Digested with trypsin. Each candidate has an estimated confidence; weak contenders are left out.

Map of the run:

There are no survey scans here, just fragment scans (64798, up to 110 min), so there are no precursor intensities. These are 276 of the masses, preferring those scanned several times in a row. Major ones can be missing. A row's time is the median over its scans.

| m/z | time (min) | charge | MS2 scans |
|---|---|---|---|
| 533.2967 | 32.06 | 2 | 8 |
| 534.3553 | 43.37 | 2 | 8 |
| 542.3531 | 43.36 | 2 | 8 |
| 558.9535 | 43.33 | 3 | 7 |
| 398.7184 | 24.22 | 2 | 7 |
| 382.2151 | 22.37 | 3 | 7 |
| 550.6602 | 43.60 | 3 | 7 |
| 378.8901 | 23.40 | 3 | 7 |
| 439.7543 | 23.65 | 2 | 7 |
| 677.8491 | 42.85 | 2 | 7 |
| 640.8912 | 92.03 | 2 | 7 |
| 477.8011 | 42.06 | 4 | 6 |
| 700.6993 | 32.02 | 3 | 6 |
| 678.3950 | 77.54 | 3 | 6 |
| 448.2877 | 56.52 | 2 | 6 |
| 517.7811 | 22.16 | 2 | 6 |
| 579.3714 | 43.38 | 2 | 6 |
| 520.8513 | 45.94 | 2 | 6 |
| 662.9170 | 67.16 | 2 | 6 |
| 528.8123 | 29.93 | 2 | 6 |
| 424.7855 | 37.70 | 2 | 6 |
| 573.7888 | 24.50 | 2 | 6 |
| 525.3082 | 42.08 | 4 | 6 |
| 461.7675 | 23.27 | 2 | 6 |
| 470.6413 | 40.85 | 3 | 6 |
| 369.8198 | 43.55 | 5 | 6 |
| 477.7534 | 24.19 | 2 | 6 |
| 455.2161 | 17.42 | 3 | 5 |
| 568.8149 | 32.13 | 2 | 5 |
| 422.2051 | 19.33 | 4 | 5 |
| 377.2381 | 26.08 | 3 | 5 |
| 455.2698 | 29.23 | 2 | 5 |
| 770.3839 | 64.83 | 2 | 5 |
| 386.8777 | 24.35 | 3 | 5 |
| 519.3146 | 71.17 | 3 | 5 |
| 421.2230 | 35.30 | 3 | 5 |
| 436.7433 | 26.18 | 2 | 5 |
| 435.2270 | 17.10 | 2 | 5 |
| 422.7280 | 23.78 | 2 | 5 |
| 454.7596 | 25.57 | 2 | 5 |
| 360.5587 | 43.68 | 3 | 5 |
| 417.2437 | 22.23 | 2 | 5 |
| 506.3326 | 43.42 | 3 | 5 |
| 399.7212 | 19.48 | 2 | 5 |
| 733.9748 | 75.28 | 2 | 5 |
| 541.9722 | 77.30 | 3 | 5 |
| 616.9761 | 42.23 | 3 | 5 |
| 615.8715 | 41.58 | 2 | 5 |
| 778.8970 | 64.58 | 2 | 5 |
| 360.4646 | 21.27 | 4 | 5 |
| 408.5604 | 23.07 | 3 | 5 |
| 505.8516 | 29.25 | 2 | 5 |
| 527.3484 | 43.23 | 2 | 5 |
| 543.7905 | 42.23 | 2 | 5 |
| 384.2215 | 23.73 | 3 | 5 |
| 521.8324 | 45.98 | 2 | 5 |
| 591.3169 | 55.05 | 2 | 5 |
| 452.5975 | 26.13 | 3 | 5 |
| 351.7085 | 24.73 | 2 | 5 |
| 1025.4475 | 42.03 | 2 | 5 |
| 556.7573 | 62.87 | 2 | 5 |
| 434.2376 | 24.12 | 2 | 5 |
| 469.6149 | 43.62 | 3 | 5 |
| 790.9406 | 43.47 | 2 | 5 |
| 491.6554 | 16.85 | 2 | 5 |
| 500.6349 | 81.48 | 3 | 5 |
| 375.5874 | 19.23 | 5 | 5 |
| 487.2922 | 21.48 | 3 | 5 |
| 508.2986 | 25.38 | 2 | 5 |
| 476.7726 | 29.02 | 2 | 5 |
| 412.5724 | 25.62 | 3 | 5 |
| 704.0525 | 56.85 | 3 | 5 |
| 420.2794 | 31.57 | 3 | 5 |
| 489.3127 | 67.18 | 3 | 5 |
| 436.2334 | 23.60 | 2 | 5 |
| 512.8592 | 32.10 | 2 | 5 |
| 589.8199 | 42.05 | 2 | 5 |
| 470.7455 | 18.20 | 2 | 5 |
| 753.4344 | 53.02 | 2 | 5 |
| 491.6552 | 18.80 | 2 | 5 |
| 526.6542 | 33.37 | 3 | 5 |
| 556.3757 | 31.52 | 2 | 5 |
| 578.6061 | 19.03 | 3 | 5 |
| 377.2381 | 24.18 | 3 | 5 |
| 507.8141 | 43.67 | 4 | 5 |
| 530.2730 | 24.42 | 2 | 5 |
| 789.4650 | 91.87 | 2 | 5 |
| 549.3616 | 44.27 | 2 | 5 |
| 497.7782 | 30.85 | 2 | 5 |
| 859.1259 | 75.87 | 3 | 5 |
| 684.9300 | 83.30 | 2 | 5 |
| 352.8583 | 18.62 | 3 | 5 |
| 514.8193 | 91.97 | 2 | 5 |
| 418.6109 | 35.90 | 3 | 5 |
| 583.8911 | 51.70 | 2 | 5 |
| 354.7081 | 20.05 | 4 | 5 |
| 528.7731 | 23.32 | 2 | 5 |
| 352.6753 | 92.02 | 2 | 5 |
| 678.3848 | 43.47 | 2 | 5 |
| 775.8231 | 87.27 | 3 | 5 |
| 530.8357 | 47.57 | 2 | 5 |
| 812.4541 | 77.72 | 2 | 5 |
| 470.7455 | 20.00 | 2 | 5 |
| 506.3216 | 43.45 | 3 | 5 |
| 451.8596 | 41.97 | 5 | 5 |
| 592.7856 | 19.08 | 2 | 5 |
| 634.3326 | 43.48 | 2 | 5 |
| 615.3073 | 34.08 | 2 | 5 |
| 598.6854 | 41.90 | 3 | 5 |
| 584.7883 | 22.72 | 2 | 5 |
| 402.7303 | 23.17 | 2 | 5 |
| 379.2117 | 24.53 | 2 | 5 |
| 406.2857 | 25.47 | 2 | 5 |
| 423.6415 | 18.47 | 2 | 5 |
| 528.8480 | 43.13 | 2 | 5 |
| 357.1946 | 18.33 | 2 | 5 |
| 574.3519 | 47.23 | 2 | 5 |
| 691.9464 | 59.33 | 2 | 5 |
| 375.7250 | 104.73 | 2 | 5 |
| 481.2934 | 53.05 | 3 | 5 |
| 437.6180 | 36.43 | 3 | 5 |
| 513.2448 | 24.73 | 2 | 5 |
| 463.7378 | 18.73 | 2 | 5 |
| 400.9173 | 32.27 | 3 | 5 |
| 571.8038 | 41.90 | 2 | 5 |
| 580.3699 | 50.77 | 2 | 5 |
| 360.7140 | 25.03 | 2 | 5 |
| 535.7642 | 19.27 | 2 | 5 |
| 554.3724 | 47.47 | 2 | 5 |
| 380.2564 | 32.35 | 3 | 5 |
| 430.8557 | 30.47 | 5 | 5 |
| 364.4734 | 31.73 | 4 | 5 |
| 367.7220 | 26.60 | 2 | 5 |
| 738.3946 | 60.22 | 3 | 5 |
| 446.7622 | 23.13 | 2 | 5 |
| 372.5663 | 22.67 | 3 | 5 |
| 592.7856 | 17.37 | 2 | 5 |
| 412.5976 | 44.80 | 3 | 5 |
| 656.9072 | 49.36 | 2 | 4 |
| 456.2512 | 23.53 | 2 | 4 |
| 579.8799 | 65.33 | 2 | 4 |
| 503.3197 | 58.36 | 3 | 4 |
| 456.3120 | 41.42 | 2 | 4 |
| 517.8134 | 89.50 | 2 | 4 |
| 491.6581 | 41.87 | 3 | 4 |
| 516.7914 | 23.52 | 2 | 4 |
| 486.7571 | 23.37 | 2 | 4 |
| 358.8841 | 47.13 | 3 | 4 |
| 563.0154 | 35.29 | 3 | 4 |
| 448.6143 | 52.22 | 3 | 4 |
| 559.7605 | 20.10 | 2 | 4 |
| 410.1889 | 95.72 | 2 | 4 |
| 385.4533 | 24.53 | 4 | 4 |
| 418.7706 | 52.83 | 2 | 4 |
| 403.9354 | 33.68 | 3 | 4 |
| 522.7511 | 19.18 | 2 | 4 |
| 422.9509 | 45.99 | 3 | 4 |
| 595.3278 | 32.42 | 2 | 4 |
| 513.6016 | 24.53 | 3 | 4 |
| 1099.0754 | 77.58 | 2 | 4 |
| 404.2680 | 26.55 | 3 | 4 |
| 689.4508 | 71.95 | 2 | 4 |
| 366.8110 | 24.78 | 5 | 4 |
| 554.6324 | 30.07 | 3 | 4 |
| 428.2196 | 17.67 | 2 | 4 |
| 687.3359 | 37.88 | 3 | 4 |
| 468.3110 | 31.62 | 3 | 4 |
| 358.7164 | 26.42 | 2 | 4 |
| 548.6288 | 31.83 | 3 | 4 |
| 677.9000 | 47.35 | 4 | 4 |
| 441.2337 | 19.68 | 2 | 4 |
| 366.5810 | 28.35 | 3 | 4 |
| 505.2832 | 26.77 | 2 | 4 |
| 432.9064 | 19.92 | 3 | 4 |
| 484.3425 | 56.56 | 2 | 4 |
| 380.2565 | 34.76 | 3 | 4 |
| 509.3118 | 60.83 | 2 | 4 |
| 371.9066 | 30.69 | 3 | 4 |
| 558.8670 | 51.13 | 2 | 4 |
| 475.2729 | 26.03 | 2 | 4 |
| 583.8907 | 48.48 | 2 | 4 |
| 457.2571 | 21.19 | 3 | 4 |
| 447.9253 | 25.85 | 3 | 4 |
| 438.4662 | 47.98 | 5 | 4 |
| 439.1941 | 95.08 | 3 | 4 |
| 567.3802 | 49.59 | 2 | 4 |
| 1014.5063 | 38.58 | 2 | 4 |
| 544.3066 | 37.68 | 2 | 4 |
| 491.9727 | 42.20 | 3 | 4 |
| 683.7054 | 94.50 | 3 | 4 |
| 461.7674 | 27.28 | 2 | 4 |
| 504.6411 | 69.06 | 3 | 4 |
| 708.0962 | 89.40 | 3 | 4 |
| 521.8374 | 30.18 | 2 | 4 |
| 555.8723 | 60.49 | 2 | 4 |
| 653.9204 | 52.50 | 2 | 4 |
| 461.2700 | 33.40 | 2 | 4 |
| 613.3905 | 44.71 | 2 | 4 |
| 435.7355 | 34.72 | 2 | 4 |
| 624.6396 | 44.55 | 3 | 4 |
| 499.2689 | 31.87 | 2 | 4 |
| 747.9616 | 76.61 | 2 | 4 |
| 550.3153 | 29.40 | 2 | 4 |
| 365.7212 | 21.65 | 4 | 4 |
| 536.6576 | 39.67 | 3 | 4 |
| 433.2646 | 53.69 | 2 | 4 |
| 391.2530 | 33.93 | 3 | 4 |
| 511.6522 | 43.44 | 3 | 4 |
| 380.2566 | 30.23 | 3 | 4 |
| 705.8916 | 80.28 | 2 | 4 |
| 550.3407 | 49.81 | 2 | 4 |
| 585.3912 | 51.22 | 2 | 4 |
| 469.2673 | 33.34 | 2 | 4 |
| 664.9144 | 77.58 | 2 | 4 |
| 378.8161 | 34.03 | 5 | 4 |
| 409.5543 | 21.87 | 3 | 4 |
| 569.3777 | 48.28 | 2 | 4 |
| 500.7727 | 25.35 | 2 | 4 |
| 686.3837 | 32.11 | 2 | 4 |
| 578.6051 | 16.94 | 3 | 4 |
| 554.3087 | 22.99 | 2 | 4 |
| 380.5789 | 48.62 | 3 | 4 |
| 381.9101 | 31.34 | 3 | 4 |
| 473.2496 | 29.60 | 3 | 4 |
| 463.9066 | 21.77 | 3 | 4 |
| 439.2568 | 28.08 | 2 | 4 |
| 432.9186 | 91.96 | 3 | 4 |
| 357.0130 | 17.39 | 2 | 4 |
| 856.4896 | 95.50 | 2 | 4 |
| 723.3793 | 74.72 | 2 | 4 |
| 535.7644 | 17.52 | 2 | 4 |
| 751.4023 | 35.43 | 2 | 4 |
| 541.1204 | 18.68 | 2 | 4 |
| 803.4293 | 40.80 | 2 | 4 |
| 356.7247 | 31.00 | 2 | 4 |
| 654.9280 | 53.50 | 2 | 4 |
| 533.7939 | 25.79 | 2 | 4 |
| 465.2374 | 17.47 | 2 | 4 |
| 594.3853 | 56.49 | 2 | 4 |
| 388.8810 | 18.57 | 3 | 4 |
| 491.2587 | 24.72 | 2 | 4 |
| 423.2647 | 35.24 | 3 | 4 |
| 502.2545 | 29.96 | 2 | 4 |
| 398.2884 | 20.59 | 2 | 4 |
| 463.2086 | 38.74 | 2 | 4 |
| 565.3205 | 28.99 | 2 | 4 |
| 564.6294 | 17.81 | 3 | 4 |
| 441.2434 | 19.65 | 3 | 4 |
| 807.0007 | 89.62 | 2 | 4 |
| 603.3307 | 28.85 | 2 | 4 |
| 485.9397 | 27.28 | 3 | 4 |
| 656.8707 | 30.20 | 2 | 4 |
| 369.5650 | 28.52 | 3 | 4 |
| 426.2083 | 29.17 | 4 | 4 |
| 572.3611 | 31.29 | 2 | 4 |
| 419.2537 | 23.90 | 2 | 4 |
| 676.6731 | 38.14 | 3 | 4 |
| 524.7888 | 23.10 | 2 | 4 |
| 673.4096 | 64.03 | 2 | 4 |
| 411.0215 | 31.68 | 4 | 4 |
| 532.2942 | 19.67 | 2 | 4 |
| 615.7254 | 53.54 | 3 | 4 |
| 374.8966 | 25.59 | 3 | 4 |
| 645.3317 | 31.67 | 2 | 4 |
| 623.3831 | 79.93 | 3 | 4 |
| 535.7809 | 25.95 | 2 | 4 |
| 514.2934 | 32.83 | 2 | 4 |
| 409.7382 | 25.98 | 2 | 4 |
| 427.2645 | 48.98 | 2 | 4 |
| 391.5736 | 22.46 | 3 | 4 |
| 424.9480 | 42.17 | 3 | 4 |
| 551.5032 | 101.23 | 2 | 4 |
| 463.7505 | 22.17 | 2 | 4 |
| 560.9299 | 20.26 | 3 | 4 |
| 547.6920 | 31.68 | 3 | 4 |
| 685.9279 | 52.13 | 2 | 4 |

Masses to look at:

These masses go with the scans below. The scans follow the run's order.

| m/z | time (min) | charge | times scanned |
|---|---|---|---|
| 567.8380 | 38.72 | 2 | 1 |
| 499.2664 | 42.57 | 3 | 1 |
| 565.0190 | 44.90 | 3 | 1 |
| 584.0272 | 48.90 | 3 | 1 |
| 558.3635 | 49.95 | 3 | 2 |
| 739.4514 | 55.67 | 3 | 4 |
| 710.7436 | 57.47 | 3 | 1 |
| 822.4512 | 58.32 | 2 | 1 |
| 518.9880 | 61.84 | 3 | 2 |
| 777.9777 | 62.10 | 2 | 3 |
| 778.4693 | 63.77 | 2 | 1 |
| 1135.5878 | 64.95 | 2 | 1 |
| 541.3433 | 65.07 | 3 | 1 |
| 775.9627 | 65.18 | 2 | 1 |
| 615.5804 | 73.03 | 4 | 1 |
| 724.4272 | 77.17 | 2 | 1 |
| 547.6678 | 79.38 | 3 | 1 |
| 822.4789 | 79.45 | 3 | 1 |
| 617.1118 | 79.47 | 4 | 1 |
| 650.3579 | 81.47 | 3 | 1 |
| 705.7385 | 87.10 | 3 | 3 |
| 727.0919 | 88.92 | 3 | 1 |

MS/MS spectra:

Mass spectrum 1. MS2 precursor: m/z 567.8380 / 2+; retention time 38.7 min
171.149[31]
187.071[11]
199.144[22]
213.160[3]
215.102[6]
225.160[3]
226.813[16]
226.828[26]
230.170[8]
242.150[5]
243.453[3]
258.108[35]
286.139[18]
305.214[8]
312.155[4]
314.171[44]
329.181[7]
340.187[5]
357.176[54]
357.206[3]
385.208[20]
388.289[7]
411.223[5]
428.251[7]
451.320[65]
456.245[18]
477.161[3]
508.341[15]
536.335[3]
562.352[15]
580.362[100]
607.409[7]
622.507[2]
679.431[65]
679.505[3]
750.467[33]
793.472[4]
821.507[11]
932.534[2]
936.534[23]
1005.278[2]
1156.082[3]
Best candidate: VVDAAVEK[TMTpro]
P(correct): 99%
Other contenders: nothing close
Matched peaks:
451.320,y(1)+
580.362,y(2)+
679.431,y(3)+
750.467,y(4)+
821.507,y(5)+
936.534,y(6)+
199.144,b(2)+
314.171,b(3)+
385.208,b(4)+
456.245,b(5)+
562.352,y(2)-H2O+
171.149,a(2)+
428.251,a(5)+
187.071,internal DA
215.102,internal VD
242.150,internal AAV
258.108,internal DAA
286.139,internal VDA
357.176,internal VDAA
305.214,cleaved tag

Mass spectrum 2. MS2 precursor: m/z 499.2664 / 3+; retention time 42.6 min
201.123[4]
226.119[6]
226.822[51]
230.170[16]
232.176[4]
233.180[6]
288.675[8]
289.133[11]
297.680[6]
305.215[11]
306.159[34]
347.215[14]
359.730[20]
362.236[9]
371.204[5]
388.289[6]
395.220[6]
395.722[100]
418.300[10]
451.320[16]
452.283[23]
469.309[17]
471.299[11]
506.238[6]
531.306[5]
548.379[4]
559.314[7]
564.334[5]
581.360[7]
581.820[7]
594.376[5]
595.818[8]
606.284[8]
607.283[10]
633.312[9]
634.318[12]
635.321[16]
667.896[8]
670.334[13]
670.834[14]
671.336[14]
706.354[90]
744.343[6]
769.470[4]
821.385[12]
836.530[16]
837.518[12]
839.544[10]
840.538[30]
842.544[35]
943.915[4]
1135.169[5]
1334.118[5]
Best candidate: [TMTpro]-DRVN[Deamidated]SIAEMR
P(correct): 99%
Other contenders: nothing close
Matched peaks:
306.159,y(2)+
506.238,y(4)+
706.354,y(6)+
821.385,y(7)+
288.675,b(2)++
395.722,b(4)++
595.818,b(8)++
289.133,y(2)-NH3+
559.314,b(2)-NH3+
371.204,internal RVN[Deamidated]
305.215,cleaved tag

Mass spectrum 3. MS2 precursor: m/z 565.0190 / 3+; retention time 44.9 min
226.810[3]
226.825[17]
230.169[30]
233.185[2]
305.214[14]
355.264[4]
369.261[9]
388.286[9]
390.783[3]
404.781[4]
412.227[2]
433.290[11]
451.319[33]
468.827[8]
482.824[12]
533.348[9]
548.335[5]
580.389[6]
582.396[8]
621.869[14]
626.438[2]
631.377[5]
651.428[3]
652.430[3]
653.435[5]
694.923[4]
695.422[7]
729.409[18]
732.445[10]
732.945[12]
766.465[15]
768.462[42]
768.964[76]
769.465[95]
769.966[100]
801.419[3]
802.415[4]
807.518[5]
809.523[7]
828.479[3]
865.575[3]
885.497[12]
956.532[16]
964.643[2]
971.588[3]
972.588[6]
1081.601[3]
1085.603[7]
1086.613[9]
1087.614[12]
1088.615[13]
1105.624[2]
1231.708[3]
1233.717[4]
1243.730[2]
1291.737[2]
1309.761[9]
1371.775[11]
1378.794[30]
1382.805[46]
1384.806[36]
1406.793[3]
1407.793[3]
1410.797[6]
Best candidate: [TMTpro]-K[TMTpro]AGVYDK[TMTpro]
P(correct): 99%
Other contenders: nothing close
Matched peaks:
451.319,y(1)+
729.409,y(3)+
828.479,y(4)+
885.497,y(5)+
956.532,y(6)+
369.261,b(1)++
404.781,b(2)++
865.575,b(3)+
433.290,b(3)++
964.643,b(4)+
482.824,b(4)++
621.869,b(6)++
548.335,y(2)-H2O+
305.214,cleaved tag

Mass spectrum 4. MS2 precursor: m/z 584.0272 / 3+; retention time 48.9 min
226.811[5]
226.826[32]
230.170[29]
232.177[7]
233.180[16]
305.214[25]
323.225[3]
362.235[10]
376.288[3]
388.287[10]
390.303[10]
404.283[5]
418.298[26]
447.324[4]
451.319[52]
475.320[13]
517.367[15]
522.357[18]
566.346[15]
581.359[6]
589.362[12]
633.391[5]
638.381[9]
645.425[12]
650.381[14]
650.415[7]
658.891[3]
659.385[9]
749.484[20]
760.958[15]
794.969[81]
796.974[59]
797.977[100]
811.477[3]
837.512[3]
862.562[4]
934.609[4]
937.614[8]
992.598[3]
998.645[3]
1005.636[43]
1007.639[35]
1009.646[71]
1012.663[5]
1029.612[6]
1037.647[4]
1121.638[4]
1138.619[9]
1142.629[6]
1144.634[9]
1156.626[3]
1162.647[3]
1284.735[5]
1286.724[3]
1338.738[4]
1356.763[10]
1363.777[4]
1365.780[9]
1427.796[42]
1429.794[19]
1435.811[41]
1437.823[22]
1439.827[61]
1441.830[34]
Best candidate: [TMTpro]-GLNYK[TMTpro]DK[TMTpro]
P(correct): 90%
Other contenders: nothing close
Matched peaks:
451.319,y(1)+
566.346,y(2)+
998.645,y(3)+
581.359,y(4)++
638.381,y(5)++
362.235,b(1)+
475.320,b(2)+
589.362,b(3)+
650.381,b(6)++
447.324,a(2)+
305.214,cleaved tag

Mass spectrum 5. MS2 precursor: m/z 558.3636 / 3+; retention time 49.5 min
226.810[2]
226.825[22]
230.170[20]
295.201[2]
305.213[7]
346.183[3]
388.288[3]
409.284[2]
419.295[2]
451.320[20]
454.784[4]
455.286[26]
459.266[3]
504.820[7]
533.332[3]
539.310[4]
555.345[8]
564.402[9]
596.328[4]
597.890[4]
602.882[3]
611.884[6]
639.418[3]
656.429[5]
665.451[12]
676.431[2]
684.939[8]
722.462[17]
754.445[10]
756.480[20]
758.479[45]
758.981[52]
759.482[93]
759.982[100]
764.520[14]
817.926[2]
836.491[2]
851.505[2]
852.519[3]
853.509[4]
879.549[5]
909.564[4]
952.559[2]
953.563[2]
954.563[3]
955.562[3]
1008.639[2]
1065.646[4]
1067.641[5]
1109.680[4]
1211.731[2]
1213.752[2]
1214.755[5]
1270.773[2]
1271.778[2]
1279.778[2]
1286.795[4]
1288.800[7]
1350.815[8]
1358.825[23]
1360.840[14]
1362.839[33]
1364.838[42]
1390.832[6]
Best candidate: [TMTpro]-GK[TMTpro]DVTIK[TMTpro]
P(correct): 98%
Other contenders: nothing close
Matched peaks:
451.320,y(1)+
564.402,y(2)+
665.451,y(3)+
764.520,y(4)+
879.549,y(5)+
656.429,y(6)++
909.564,b(3)+
455.286,b(3)++
1008.639,b(4)+
504.820,b(4)++
1109.680,b(5)+
555.345,b(5)++
611.884,b(6)++
602.882,b(6)-H2O++
305.213,cleaved tag

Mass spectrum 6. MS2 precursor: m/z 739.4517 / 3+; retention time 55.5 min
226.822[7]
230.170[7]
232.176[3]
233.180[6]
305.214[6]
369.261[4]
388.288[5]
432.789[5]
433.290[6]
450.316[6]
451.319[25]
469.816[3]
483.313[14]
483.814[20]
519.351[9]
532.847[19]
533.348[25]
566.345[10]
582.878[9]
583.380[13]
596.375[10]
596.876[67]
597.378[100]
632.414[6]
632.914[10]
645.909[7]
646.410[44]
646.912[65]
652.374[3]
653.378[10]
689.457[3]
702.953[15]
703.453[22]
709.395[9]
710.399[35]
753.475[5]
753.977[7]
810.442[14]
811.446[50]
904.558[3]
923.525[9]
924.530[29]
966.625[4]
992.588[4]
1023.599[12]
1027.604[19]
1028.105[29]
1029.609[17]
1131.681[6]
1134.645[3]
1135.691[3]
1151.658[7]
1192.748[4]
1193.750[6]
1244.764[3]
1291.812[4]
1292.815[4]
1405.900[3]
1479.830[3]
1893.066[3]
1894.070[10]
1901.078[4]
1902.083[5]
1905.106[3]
Best candidate: [TMTpro]-K[TMTpro]GATVQVITGSDK[TMTpro]
P(correct): 99%
Other contenders: nothing close
Matched peaks:
451.319,y(1)+
566.345,y(2)+
653.378,y(3)+
710.399,y(4)+
811.446,y(5)+
924.530,y(6)+
1023.599,y(7)+
1151.658,y(8)+
1479.830,y(12)+
369.261,b(1)++
433.290,b(3)++
966.625,b(4)+
483.814,b(4)++
533.348,b(5)++
1193.750,b(6)+
597.378,b(6)++
1292.815,b(7)+
646.912,b(7)++
1405.900,b(8)+
703.453,b(8)++
753.977,b(9)++
305.214,cleaved tag

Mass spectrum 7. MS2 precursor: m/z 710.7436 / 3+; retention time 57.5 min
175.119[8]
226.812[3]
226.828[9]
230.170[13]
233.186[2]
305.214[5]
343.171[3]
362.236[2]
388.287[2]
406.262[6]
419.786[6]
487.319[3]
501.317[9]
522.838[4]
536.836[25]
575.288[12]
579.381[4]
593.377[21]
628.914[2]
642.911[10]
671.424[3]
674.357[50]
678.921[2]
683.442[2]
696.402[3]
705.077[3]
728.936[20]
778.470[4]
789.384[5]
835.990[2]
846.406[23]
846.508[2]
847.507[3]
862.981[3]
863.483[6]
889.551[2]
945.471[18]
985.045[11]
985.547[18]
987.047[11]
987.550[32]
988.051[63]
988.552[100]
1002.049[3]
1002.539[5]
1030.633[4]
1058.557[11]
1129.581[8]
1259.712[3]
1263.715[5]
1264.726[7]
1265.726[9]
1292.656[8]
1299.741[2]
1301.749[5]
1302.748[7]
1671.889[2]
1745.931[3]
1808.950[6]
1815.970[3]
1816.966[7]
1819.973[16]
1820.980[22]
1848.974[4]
Best candidate: [TMTpro]-TK[TMTpro]YALVGDVGGTNAR
P(correct): 99%
Other contenders: nothing close
Matched peaks:
175.119,y(1)+
575.288,y(6)+
674.357,y(7)+
789.384,y(8)+
846.406,y(9)+
945.471,y(10)+
1058.557,y(11)+
1292.656,y(13)+
862.981,y(14)++
406.262,b(1)+
419.786,b(2)++
501.317,b(3)++
536.836,b(4)++
593.377,b(5)++
642.911,b(6)++
671.424,b(7)++
728.936,b(8)++
778.470,b(9)++
343.171,y(3)-NH3+
305.214,cleaved tag
863.483,y(14)++ 13C

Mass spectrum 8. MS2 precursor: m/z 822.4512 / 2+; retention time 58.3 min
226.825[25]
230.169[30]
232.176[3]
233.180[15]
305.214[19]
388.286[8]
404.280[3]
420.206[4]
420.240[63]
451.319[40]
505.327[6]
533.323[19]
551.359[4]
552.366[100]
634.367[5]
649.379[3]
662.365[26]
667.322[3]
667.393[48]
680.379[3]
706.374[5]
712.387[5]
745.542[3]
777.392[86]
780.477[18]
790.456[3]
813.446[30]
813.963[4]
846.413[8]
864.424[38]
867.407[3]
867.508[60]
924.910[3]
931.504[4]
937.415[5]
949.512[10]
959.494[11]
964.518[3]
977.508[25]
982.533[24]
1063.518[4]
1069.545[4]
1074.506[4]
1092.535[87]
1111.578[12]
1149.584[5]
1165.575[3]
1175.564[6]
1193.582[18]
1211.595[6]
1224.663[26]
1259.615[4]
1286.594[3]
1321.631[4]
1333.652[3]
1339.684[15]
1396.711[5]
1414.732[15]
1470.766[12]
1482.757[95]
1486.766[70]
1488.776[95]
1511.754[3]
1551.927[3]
Best candidate: [TMTpro]-DLEDSIDTK[TMTpro]
P(correct): 99%
Other contenders: nothing close
Matched peaks:
451.319,y(1)+
552.366,y(2)+
667.393,y(3)+
780.477,y(4)+
867.508,y(5)+
982.533,y(6)+
1111.578,y(7)+
1224.663,y(8)+
420.240,b(1)+
533.323,b(2)+
662.365,b(3)+
777.392,b(4)+
864.424,b(5)+
977.508,b(6)+
1092.535,b(7)+
1193.582,b(8)+
649.379,y(3)-H2O+
964.518,y(6)-H2O+
846.413,b(5)-H2O+
959.494,b(6)-H2O+
1175.564,b(8)-H2O+
505.327,a(2)+
634.367,a(3)+
949.512,a(6)+
813.446,prec-H2O++
305.214,cleaved tag

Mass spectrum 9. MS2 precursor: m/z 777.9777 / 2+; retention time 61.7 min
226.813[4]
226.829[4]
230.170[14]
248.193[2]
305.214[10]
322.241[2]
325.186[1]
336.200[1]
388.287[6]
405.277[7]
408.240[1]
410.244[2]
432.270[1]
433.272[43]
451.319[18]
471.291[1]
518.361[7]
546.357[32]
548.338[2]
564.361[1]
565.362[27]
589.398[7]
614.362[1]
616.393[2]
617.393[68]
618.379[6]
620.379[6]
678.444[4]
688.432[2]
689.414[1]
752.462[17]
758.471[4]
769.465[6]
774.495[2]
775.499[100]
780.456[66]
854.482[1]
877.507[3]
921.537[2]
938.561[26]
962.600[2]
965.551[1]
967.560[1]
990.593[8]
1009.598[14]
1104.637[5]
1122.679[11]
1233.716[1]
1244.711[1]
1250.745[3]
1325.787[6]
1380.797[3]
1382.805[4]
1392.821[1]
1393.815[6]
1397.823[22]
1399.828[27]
Best candidate: [TMTpro]-QLAYPINK[TMTpro]
P(correct): 99%
Other contenders: nothing close
Matched peaks:
451.319,y(1)+
565.362,y(2)+
678.444,y(3)+
775.499,y(4)+
938.561,y(5)+
1009.598,y(6)+
1122.679,y(7)+
433.272,b(1)+
546.357,b(2)+
617.393,b(3)+
780.456,b(4)+
877.507,b(5)+
990.593,b(6)+
1104.637,b(7)+
548.338,y(2)-NH3+
758.471,y(4)-NH3+
921.537,y(5)-NH3+
405.277,a(1)+
518.361,a(2)+
589.398,a(3)+
752.462,a(4)+
962.600,a(6)+
769.465,prec-NH3++
325.186,internal PIN
305.214,cleaved tag

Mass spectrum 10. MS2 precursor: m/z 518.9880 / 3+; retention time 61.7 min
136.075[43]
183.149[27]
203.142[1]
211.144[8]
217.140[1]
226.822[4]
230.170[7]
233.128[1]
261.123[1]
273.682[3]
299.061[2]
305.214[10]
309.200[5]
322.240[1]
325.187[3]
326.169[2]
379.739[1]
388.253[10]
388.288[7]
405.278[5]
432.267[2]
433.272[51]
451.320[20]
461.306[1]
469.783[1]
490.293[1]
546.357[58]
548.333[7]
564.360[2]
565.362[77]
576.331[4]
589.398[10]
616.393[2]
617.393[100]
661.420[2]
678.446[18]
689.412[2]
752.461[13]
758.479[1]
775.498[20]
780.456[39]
Same neutral mass as scan 9, at another charge and at about the same time. The peaks in common include scan 9's b(1)+, b(2)+, b(3)+, b(4)+, y(1)+, y(2)+, y(3)+ and y(4)+.
Best candidate: [TMTpro]-QLAYPINK[TMTpro]
P(correct): 99%
Other contenders: nothing close
Matched peaks:
451.320,y(1)+
565.362,y(2)+
678.446,y(3)+
775.498,y(4)+
388.253,y(4)++
469.783,y(5)++
433.272,b(1)+
546.357,b(2)+
617.393,b(3)+
780.456,b(4)+
548.333,y(2)-NH3+
661.420,y(3)-NH3+
758.479,y(4)-NH3+
379.739,y(4)-NH3++
405.278,a(1)+
589.398,a(3)+
752.461,a(4)+
183.149,internal PI-CO
211.144,internal PI
233.128,internal YP-CO
261.123,internal YP
325.187,internal PIN
136.075,Y immonium
305.214,cleaved tag

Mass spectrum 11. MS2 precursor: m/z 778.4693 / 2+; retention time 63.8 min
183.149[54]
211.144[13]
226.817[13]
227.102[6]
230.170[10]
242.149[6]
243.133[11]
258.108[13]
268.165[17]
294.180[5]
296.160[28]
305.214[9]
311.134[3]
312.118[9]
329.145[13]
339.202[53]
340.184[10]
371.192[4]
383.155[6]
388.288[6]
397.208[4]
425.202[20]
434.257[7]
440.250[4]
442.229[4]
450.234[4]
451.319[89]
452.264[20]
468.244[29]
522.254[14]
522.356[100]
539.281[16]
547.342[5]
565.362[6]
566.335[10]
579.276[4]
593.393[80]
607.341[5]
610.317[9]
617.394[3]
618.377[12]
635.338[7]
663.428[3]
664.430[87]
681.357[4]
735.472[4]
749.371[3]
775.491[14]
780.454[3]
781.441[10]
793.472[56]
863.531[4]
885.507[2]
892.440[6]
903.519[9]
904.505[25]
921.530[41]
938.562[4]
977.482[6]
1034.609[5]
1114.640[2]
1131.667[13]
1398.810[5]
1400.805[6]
Against scan 10, the neutral mass is about 0.98 Da heavier. Shared peaks include scan 10's y(1)+, y(2)+ and y(4)+. Moved by the same mass: that scan's b(1)+ to 434.257, b(2)+ to 547.342, b(3)+ to 618.377, b(4)+ to 781.441.
Best candidate: [TMTpro]-Q[Deamidated]LAYPINK[TMTpro]
P(correct): 99%
Other contenders: nothing close
Matched peaks:
451.319,y(1)+
565.362,y(2)+
775.491,y(4)+
938.562,y(5)+
434.257,b(1)+
547.342,b(2)+
618.377,b(3)+
781.441,b(4)+
921.530,y(5)-NH3+
305.214,cleaved tag

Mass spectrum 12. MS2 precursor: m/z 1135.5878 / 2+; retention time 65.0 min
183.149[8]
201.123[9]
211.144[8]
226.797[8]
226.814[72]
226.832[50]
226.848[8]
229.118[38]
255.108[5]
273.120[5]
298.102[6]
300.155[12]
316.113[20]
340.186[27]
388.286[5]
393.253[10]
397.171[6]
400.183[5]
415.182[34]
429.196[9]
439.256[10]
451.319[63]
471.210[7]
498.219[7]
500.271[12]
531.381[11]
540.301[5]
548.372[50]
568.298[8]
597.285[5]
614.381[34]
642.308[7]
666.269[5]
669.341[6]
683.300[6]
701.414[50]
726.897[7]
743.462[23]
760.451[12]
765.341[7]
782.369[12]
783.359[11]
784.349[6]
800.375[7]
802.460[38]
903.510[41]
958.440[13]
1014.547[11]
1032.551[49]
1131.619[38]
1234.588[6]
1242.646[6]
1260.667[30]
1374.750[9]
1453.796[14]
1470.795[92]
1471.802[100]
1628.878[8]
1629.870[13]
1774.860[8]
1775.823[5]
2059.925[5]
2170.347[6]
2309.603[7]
Best candidate: VEADLNGTPIEVETTSYK[TMTpro]
P(correct): 99%
Other contenders: nothing close
Matched peaks:
451.319,y(1)+
614.381,y(2)+
701.414,y(3)+
802.460,y(4)+
903.510,y(5)+
1032.551,y(6)+
1131.619,y(7)+
1260.667,y(8)+
1470.795,y(10)+
1628.878,y(12)+
229.118,b(2)+
300.155,b(3)+
415.182,b(4)+
642.308,b(6)+
800.375,b(8)+
1014.547,y(6)-H2O+
1242.646,y(8)-H2O+
726.897,y(10)-H2O++
397.171,b(4)-H2O+
782.369,b(8)-H2O+
201.123,a(2)+
183.149,internal PI-CO
211.144,internal PI
255.108,internal NGT-H2O
273.120,internal NGT
298.102,internal EAD-H2O
316.113,internal EAD
340.186,internal PIE
400.183,internal DLNG
429.196,internal EADL
439.256,internal PIEV
568.298,internal PIEVE
669.341,internal PIEVET
1471.802,y(10)+ 13C
1629.870,y(12)+ 13C

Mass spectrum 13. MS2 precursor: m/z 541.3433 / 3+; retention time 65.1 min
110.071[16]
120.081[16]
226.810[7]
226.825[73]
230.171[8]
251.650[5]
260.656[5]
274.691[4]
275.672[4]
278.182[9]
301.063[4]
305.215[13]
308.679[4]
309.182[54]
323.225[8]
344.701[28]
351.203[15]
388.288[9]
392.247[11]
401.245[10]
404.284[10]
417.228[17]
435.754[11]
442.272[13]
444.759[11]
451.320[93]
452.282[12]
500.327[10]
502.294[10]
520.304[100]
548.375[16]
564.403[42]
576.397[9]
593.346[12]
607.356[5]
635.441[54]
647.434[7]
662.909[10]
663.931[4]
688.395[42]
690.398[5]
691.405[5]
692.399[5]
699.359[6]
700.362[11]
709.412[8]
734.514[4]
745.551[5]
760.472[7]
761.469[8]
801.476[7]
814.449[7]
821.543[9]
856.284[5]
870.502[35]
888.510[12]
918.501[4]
Best candidate: [TMTpro]-SQPALSVAIK[TMTpro]
P(correct): 99%
Other contenders: nothing close
Matched peaks:
451.320,y(1)+
564.403,y(2)+
635.441,y(3)+
734.514,y(4)+
821.543,y(5)+
392.247,b(1)+
520.304,b(2)+
688.395,b(4)+
801.476,b(5)+
888.510,b(6)+
502.294,b(2)-H2O+
870.502,b(6)-H2O+
305.215,cleaved tag

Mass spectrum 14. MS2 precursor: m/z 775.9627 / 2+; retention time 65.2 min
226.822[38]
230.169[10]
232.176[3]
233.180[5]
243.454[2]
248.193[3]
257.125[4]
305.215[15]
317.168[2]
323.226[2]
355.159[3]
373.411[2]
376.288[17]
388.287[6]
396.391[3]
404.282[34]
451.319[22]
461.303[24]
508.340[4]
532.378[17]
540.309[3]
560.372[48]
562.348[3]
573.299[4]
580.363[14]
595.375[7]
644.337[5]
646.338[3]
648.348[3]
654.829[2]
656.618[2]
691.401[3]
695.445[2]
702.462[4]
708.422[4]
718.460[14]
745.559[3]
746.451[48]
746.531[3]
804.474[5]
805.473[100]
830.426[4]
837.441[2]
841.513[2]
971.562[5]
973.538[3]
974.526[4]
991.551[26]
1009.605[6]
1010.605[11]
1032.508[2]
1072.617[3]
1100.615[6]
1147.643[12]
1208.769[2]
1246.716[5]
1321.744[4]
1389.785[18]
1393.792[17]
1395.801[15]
Best candidate: [TMTpro]-VGVWPQEK[TMTpro]
P(correct): 99%
Other contenders: nothing close
Matched peaks:
451.319,y(1)+
580.363,y(2)+
708.422,y(3)+
805.473,y(4)+
991.551,y(5)+
1147.643,y(7)+
404.282,b(1)+
461.303,b(2)+
560.372,b(3)+
746.451,b(4)+
971.562,b(6)+
1100.615,b(7)+
562.348,y(2)-H2O+
691.401,y(3)-NH3+
973.538,y(5)-H2O+
974.526,y(5)-NH3+
1072.617,y(6)-H2O+
376.288,a(1)+
532.378,a(3)+
718.460,a(4)+
355.159,internal PQE
305.215,cleaved tag

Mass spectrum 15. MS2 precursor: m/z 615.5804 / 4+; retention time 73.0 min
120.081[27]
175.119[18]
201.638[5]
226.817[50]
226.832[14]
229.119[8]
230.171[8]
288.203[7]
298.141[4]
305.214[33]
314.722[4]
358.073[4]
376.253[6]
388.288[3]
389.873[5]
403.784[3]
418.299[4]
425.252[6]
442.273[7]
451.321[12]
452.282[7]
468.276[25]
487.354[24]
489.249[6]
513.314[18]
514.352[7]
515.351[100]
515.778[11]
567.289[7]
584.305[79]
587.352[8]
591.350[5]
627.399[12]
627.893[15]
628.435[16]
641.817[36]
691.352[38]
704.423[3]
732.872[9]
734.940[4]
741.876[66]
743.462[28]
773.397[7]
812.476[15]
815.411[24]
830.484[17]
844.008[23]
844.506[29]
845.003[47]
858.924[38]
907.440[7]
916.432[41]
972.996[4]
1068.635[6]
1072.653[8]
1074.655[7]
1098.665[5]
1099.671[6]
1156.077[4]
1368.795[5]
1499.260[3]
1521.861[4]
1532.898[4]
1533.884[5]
Best candidate: [TMTpro]-PLLDSFTVDHTRMEAPAVR
P(correct): 99%
Other contenders: nothing close
Matched peaks:
175.119,y(1)+
442.273,y(4)+
513.314,y(5)+
773.397,y(7)+
515.778,y(9)++
584.305,y(10)++
389.873,y(10)+++
641.817,y(11)++
691.352,y(12)++
741.876,y(13)++
815.411,y(14)++
858.924,y(15)++
916.432,y(16)++
515.351,b(2)+
628.435,b(3)+
743.462,b(4)+
425.252,y(4)-NH3+
732.872,y(13)-H2O++
907.440,y(16)-H2O++
812.476,b(5)-H2O+
487.354,a(2)+
229.119,internal LD
298.141,internal EAP
120.081,F immonium
305.214,cleaved tag

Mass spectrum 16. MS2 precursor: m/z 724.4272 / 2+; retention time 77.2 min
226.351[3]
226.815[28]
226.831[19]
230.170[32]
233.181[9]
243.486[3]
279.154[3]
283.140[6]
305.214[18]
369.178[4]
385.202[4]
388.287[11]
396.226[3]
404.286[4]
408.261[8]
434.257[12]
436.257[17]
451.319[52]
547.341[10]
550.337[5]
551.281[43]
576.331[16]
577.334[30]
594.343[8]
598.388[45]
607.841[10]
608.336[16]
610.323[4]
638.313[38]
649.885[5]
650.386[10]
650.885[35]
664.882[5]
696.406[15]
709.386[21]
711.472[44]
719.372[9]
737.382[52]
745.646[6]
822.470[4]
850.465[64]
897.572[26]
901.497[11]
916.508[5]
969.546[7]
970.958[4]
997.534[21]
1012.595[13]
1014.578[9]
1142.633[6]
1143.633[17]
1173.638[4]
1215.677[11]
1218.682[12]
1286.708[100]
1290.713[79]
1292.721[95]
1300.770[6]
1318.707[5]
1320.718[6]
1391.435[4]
Best candidate: [TMTpro]-MDSVLFK[TMTpro]
P(correct): 99%
Other contenders: nothing close
Matched peaks:
451.319,y(1)+
598.388,y(2)+
711.472,y(3)+
897.572,y(5)+
1012.595,y(6)+
436.257,b(1)+
551.281,b(2)+
638.313,b(3)+
737.382,b(4)+
850.465,b(5)+
997.534,b(6)+
719.372,b(4)-H2O+
408.261,a(1)+
610.323,a(3)+
709.386,a(4)+
822.470,a(5)+
305.214,cleaved tag

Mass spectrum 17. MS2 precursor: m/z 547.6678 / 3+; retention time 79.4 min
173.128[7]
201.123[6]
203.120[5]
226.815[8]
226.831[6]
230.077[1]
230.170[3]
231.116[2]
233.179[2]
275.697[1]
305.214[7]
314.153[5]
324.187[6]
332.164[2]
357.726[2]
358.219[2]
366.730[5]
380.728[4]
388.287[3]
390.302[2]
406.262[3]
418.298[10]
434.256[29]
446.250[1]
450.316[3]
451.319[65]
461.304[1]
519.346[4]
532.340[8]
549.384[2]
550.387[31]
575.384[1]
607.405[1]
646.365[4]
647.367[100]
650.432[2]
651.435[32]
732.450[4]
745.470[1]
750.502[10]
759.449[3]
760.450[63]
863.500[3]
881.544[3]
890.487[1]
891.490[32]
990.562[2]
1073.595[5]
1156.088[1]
Best candidate: [TMTpro]-LNDIMVTVK[TMTpro]
P(correct): 99%
Other contenders: nothing close
Matched peaks:
451.319,y(1)+
550.387,y(2)+
275.697,y(2)++
651.435,y(3)+
750.502,y(4)+
881.544,y(5)+
418.298,b(1)+
532.340,b(2)+
647.367,b(3)+
760.450,b(4)+
891.490,b(5)+
990.562,b(6)+
1073.595,b(7)-H2O+
390.302,a(1)+
863.500,a(5)+
173.128,internal VT-CO
201.123,internal VT
203.120,internal MV-CO
230.077,internal ND
231.116,internal MV
314.153,internal MVT-H2O
332.164,internal MVT
305.214,cleaved tag

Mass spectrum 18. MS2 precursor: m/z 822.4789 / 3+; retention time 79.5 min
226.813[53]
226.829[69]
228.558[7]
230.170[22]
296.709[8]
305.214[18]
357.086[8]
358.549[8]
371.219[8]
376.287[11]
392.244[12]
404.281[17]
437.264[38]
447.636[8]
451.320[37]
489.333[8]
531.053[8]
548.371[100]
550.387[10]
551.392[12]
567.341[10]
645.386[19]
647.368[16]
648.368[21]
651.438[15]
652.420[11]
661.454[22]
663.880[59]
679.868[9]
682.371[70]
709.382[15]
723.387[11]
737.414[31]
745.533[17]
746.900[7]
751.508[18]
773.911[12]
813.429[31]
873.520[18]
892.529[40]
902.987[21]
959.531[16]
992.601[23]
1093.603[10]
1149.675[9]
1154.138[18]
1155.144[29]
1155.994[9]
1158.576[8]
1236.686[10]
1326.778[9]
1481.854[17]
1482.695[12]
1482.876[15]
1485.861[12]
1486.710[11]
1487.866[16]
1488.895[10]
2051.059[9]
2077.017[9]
Best candidate: [TMTpro]-VYDPK[TMTpro]DFPAYLPK[TMTpro]
P(correct): 99%
Other contenders: nothing close
Matched peaks:
451.320,y(1)+
548.371,y(2)+
661.454,y(3)+
992.601,y(6)+
892.529,y(10)++
404.281,b(1)+
567.341,b(2)+
682.371,b(3)+
663.880,b(6)++
737.414,b(7)++
902.987,b(10)++
959.531,b(11)++
1236.686,y(8)-H2O+
376.287,a(1)+
645.386,internal DPK[TMTpro]
305.214,cleaved tag

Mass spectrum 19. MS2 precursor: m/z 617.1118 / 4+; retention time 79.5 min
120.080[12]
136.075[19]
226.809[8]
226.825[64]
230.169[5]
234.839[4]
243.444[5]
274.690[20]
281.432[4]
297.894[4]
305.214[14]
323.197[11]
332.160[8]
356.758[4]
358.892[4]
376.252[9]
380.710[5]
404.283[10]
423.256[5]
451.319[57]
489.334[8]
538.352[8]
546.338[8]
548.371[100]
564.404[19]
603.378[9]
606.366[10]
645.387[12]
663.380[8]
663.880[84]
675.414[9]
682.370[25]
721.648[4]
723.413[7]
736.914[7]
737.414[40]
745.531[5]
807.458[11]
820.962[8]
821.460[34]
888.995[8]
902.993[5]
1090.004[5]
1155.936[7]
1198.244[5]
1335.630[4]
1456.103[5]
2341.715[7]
Same neutral mass as scan 18, in a different charge state and at about the same time. The peaks in common include scan 18's b(1)+, b(3)+, b(6)++, b(7)++, b(10)++, y(1)+ and y(2)+.
Best candidate: [TMTpro]-VYDPK[TMTpro]DFPAYLPK[TMTpro]
P(correct): 99%
Other contenders: nothing close
Matched peaks:
451.319,y(1)+
548.371,y(2)+
274.690,y(2)++
404.283,b(1)+
682.370,b(3)+
606.366,b(5)++
663.880,b(6)++
737.414,b(7)++
821.460,b(9)++
902.993,b(10)++
332.160,internal PAY
645.387,internal DPK[TMTpro]
120.080,F immonium
136.075,Y immonium
305.214,cleaved tag

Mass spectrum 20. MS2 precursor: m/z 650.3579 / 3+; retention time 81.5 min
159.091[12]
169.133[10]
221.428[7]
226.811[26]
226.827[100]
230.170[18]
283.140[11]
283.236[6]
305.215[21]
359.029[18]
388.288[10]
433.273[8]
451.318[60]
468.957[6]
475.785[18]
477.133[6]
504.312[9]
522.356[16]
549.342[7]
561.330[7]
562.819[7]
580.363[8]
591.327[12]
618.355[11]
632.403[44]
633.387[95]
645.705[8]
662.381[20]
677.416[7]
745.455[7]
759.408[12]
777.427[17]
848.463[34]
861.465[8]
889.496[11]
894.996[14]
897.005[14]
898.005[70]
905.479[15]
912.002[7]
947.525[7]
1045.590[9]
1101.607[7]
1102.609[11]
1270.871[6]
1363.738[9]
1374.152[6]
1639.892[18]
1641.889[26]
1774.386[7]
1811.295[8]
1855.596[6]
Best candidate: [TMTpro]-QAGTWGPVASVAMITR
P(correct): 99%
Other contenders: nothing close
Matched peaks:
591.327,y(5)+
777.427,y(7)+
947.525,y(9)+
433.273,b(1)+
504.312,b(2)+
561.330,b(3)+
662.381,b(4)+
848.463,b(5)+
905.479,b(6)+
1101.607,b(8)+
759.408,y(7)-H2O+
159.091,W immonium
305.215,cleaved tag

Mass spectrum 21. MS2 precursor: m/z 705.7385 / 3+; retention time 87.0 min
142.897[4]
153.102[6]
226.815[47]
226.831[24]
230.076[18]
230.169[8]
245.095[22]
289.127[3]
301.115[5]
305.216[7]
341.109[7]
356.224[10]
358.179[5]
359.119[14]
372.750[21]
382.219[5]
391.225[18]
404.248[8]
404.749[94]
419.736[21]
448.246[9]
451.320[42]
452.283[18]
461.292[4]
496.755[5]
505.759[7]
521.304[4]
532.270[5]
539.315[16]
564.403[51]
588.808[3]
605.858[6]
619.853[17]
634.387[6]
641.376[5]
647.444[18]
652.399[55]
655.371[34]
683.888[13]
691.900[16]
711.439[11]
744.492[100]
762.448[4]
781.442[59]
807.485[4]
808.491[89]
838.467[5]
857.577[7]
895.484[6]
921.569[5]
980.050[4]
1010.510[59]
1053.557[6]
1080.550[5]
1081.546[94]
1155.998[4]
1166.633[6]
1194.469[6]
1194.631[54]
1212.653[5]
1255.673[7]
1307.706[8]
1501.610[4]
Best candidate: [TMTpro]-FSLEGGDALIPM[Oxidation]LK[TMTpro]
P(correct): 99%
Other contenders: nothing close
Matched peaks:
451.320,y(1)+
564.403,y(2)+
711.439,y(3)+
356.224,y(3)++
808.491,y(4)+
404.749,y(4)++
921.569,y(5)+
461.292,y(5)++
452.283,b(1)+
539.315,b(2)+
652.399,b(3)+
781.442,b(4)+
838.467,b(5)+
895.484,b(6)+
1010.510,b(7)+
1081.546,b(8)+
1194.631,b(9)+
1307.706,b(10)+
647.444,y(3)-CH4SO+
744.492,y(4)-CH4SO+
372.750,y(4)-CH4SO++
857.577,y(5)-CH4SO+
521.304,b(2)-H2O+
634.387,b(3)-H2O+
1053.557,a(8)+
1166.633,a(9)+
230.076,internal GGD
245.095,internal PM[Oxidation]
301.115,internal GGDA
358.179,internal IPM[Oxidation]
359.119,internal EGGD
305.216,cleaved tag

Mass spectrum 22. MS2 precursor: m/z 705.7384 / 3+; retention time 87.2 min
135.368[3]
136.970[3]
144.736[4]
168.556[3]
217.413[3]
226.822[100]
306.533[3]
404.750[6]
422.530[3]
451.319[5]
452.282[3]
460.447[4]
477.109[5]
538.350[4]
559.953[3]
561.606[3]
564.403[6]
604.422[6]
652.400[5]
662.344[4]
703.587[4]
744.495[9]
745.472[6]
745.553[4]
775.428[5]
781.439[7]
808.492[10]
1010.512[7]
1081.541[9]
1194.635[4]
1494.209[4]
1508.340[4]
The same precursor as scan 21 and at about the same time. Shared peaks include scan 21's b(4)+, b(7)+, b(8)+, b(9)+, y(1)+, y(2)+, y(4)+ and y(4)++.
Best candidate: [TMTpro]-FSLEGGDALIPM[Oxidation]LK[TMTpro]
P(correct): 99%
Other contenders: nothing close
Matched peaks:
451.319,y(1)+
564.403,y(2)+
808.492,y(4)+
404.750,y(4)++
452.282,b(1)+
652.400,b(3)+
781.439,b(4)+
1010.512,b(7)+
1081.541,b(8)+
1194.635,b(9)+
744.495,y(4)-CH4SO+

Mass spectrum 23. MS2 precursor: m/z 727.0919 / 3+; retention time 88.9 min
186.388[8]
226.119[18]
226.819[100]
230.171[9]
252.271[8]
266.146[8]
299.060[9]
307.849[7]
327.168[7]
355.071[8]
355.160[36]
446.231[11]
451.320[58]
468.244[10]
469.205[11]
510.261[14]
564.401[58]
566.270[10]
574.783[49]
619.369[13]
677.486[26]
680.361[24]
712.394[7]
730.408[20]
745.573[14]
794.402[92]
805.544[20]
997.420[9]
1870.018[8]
Best candidate: [TMTpro]-M[Oxidation]EVNPQELIQILK[TMTpro]
P(correct): 99%
Other contenders: nothing close
Matched peaks:
451.320,y(1)+
564.401,y(2)+
677.486,y(3)+
805.544,y(4)+
680.361,b(3)+
794.402,b(4)+
730.408,b(4)-CH4SO+
226.119,internal PQ
355.160,internal PQE
468.244,internal PQEL
469.205,internal NPQE

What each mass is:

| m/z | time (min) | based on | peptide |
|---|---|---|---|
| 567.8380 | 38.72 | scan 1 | VVDAAVEK[TMTpro] |
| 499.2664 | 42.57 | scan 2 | [TMTpro]-DRVN[Deamidated]SIAEMR |
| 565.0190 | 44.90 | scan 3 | [TMTpro]-K[TMTpro]AGVYDK[TMTpro] |
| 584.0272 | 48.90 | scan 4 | [TMTpro]-GLNYK[TMTpro]DK[TMTpro] |
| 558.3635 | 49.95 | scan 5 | [TMTpro]-GK[TMTpro]DVTIK[TMTpro] |
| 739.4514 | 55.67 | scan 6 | [TMTpro]-K[TMTpro]GATVQVITGSDK[TMTpro] |
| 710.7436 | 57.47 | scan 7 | [TMTpro]-TK[TMTpro]YALVGDVGGTNAR |
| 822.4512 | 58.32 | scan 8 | [TMTpro]-DLEDSIDTK[TMTpro] |
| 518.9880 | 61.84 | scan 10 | [TMTpro]-QLAYPINK[TMTpro] |
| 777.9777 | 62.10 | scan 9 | [TMTpro]-QLAYPINK[TMTpro] |
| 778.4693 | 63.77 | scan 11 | [TMTpro]-Q[Deamidated]LAYPINK[TMTpro] |
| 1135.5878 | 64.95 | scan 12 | VEADLNGTPIEVETTSYK[TMTpro] |
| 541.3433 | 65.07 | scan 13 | [TMTpro]-SQPALSVAIK[TMTpro] |
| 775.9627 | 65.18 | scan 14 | [TMTpro]-VGVWPQEK[TMTpro] |
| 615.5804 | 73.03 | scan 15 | [TMTpro]-PLLDSFTVDHTRMEAPAVR |
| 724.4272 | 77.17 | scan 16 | [TMTpro]-MDSVLFK[TMTpro] |
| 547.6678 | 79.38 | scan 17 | [TMTpro]-LNDIMVTVK[TMTpro] |
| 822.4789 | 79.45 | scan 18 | [TMTpro]-VYDPK[TMTpro]DFPAYLPK[TMTpro] |
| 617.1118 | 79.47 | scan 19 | [TMTpro]-VYDPK[TMTpro]DFPAYLPK[TMTpro] |
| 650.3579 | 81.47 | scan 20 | [TMTpro]-QAGTWGPVASVAMITR |
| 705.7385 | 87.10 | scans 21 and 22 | [TMTpro]-FSLEGGDALIPM[Oxidation]LK[TMTpro] |
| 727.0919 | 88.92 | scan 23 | [TMTpro]-M[Oxidation]EVNPQELIQILK[TMTpro] |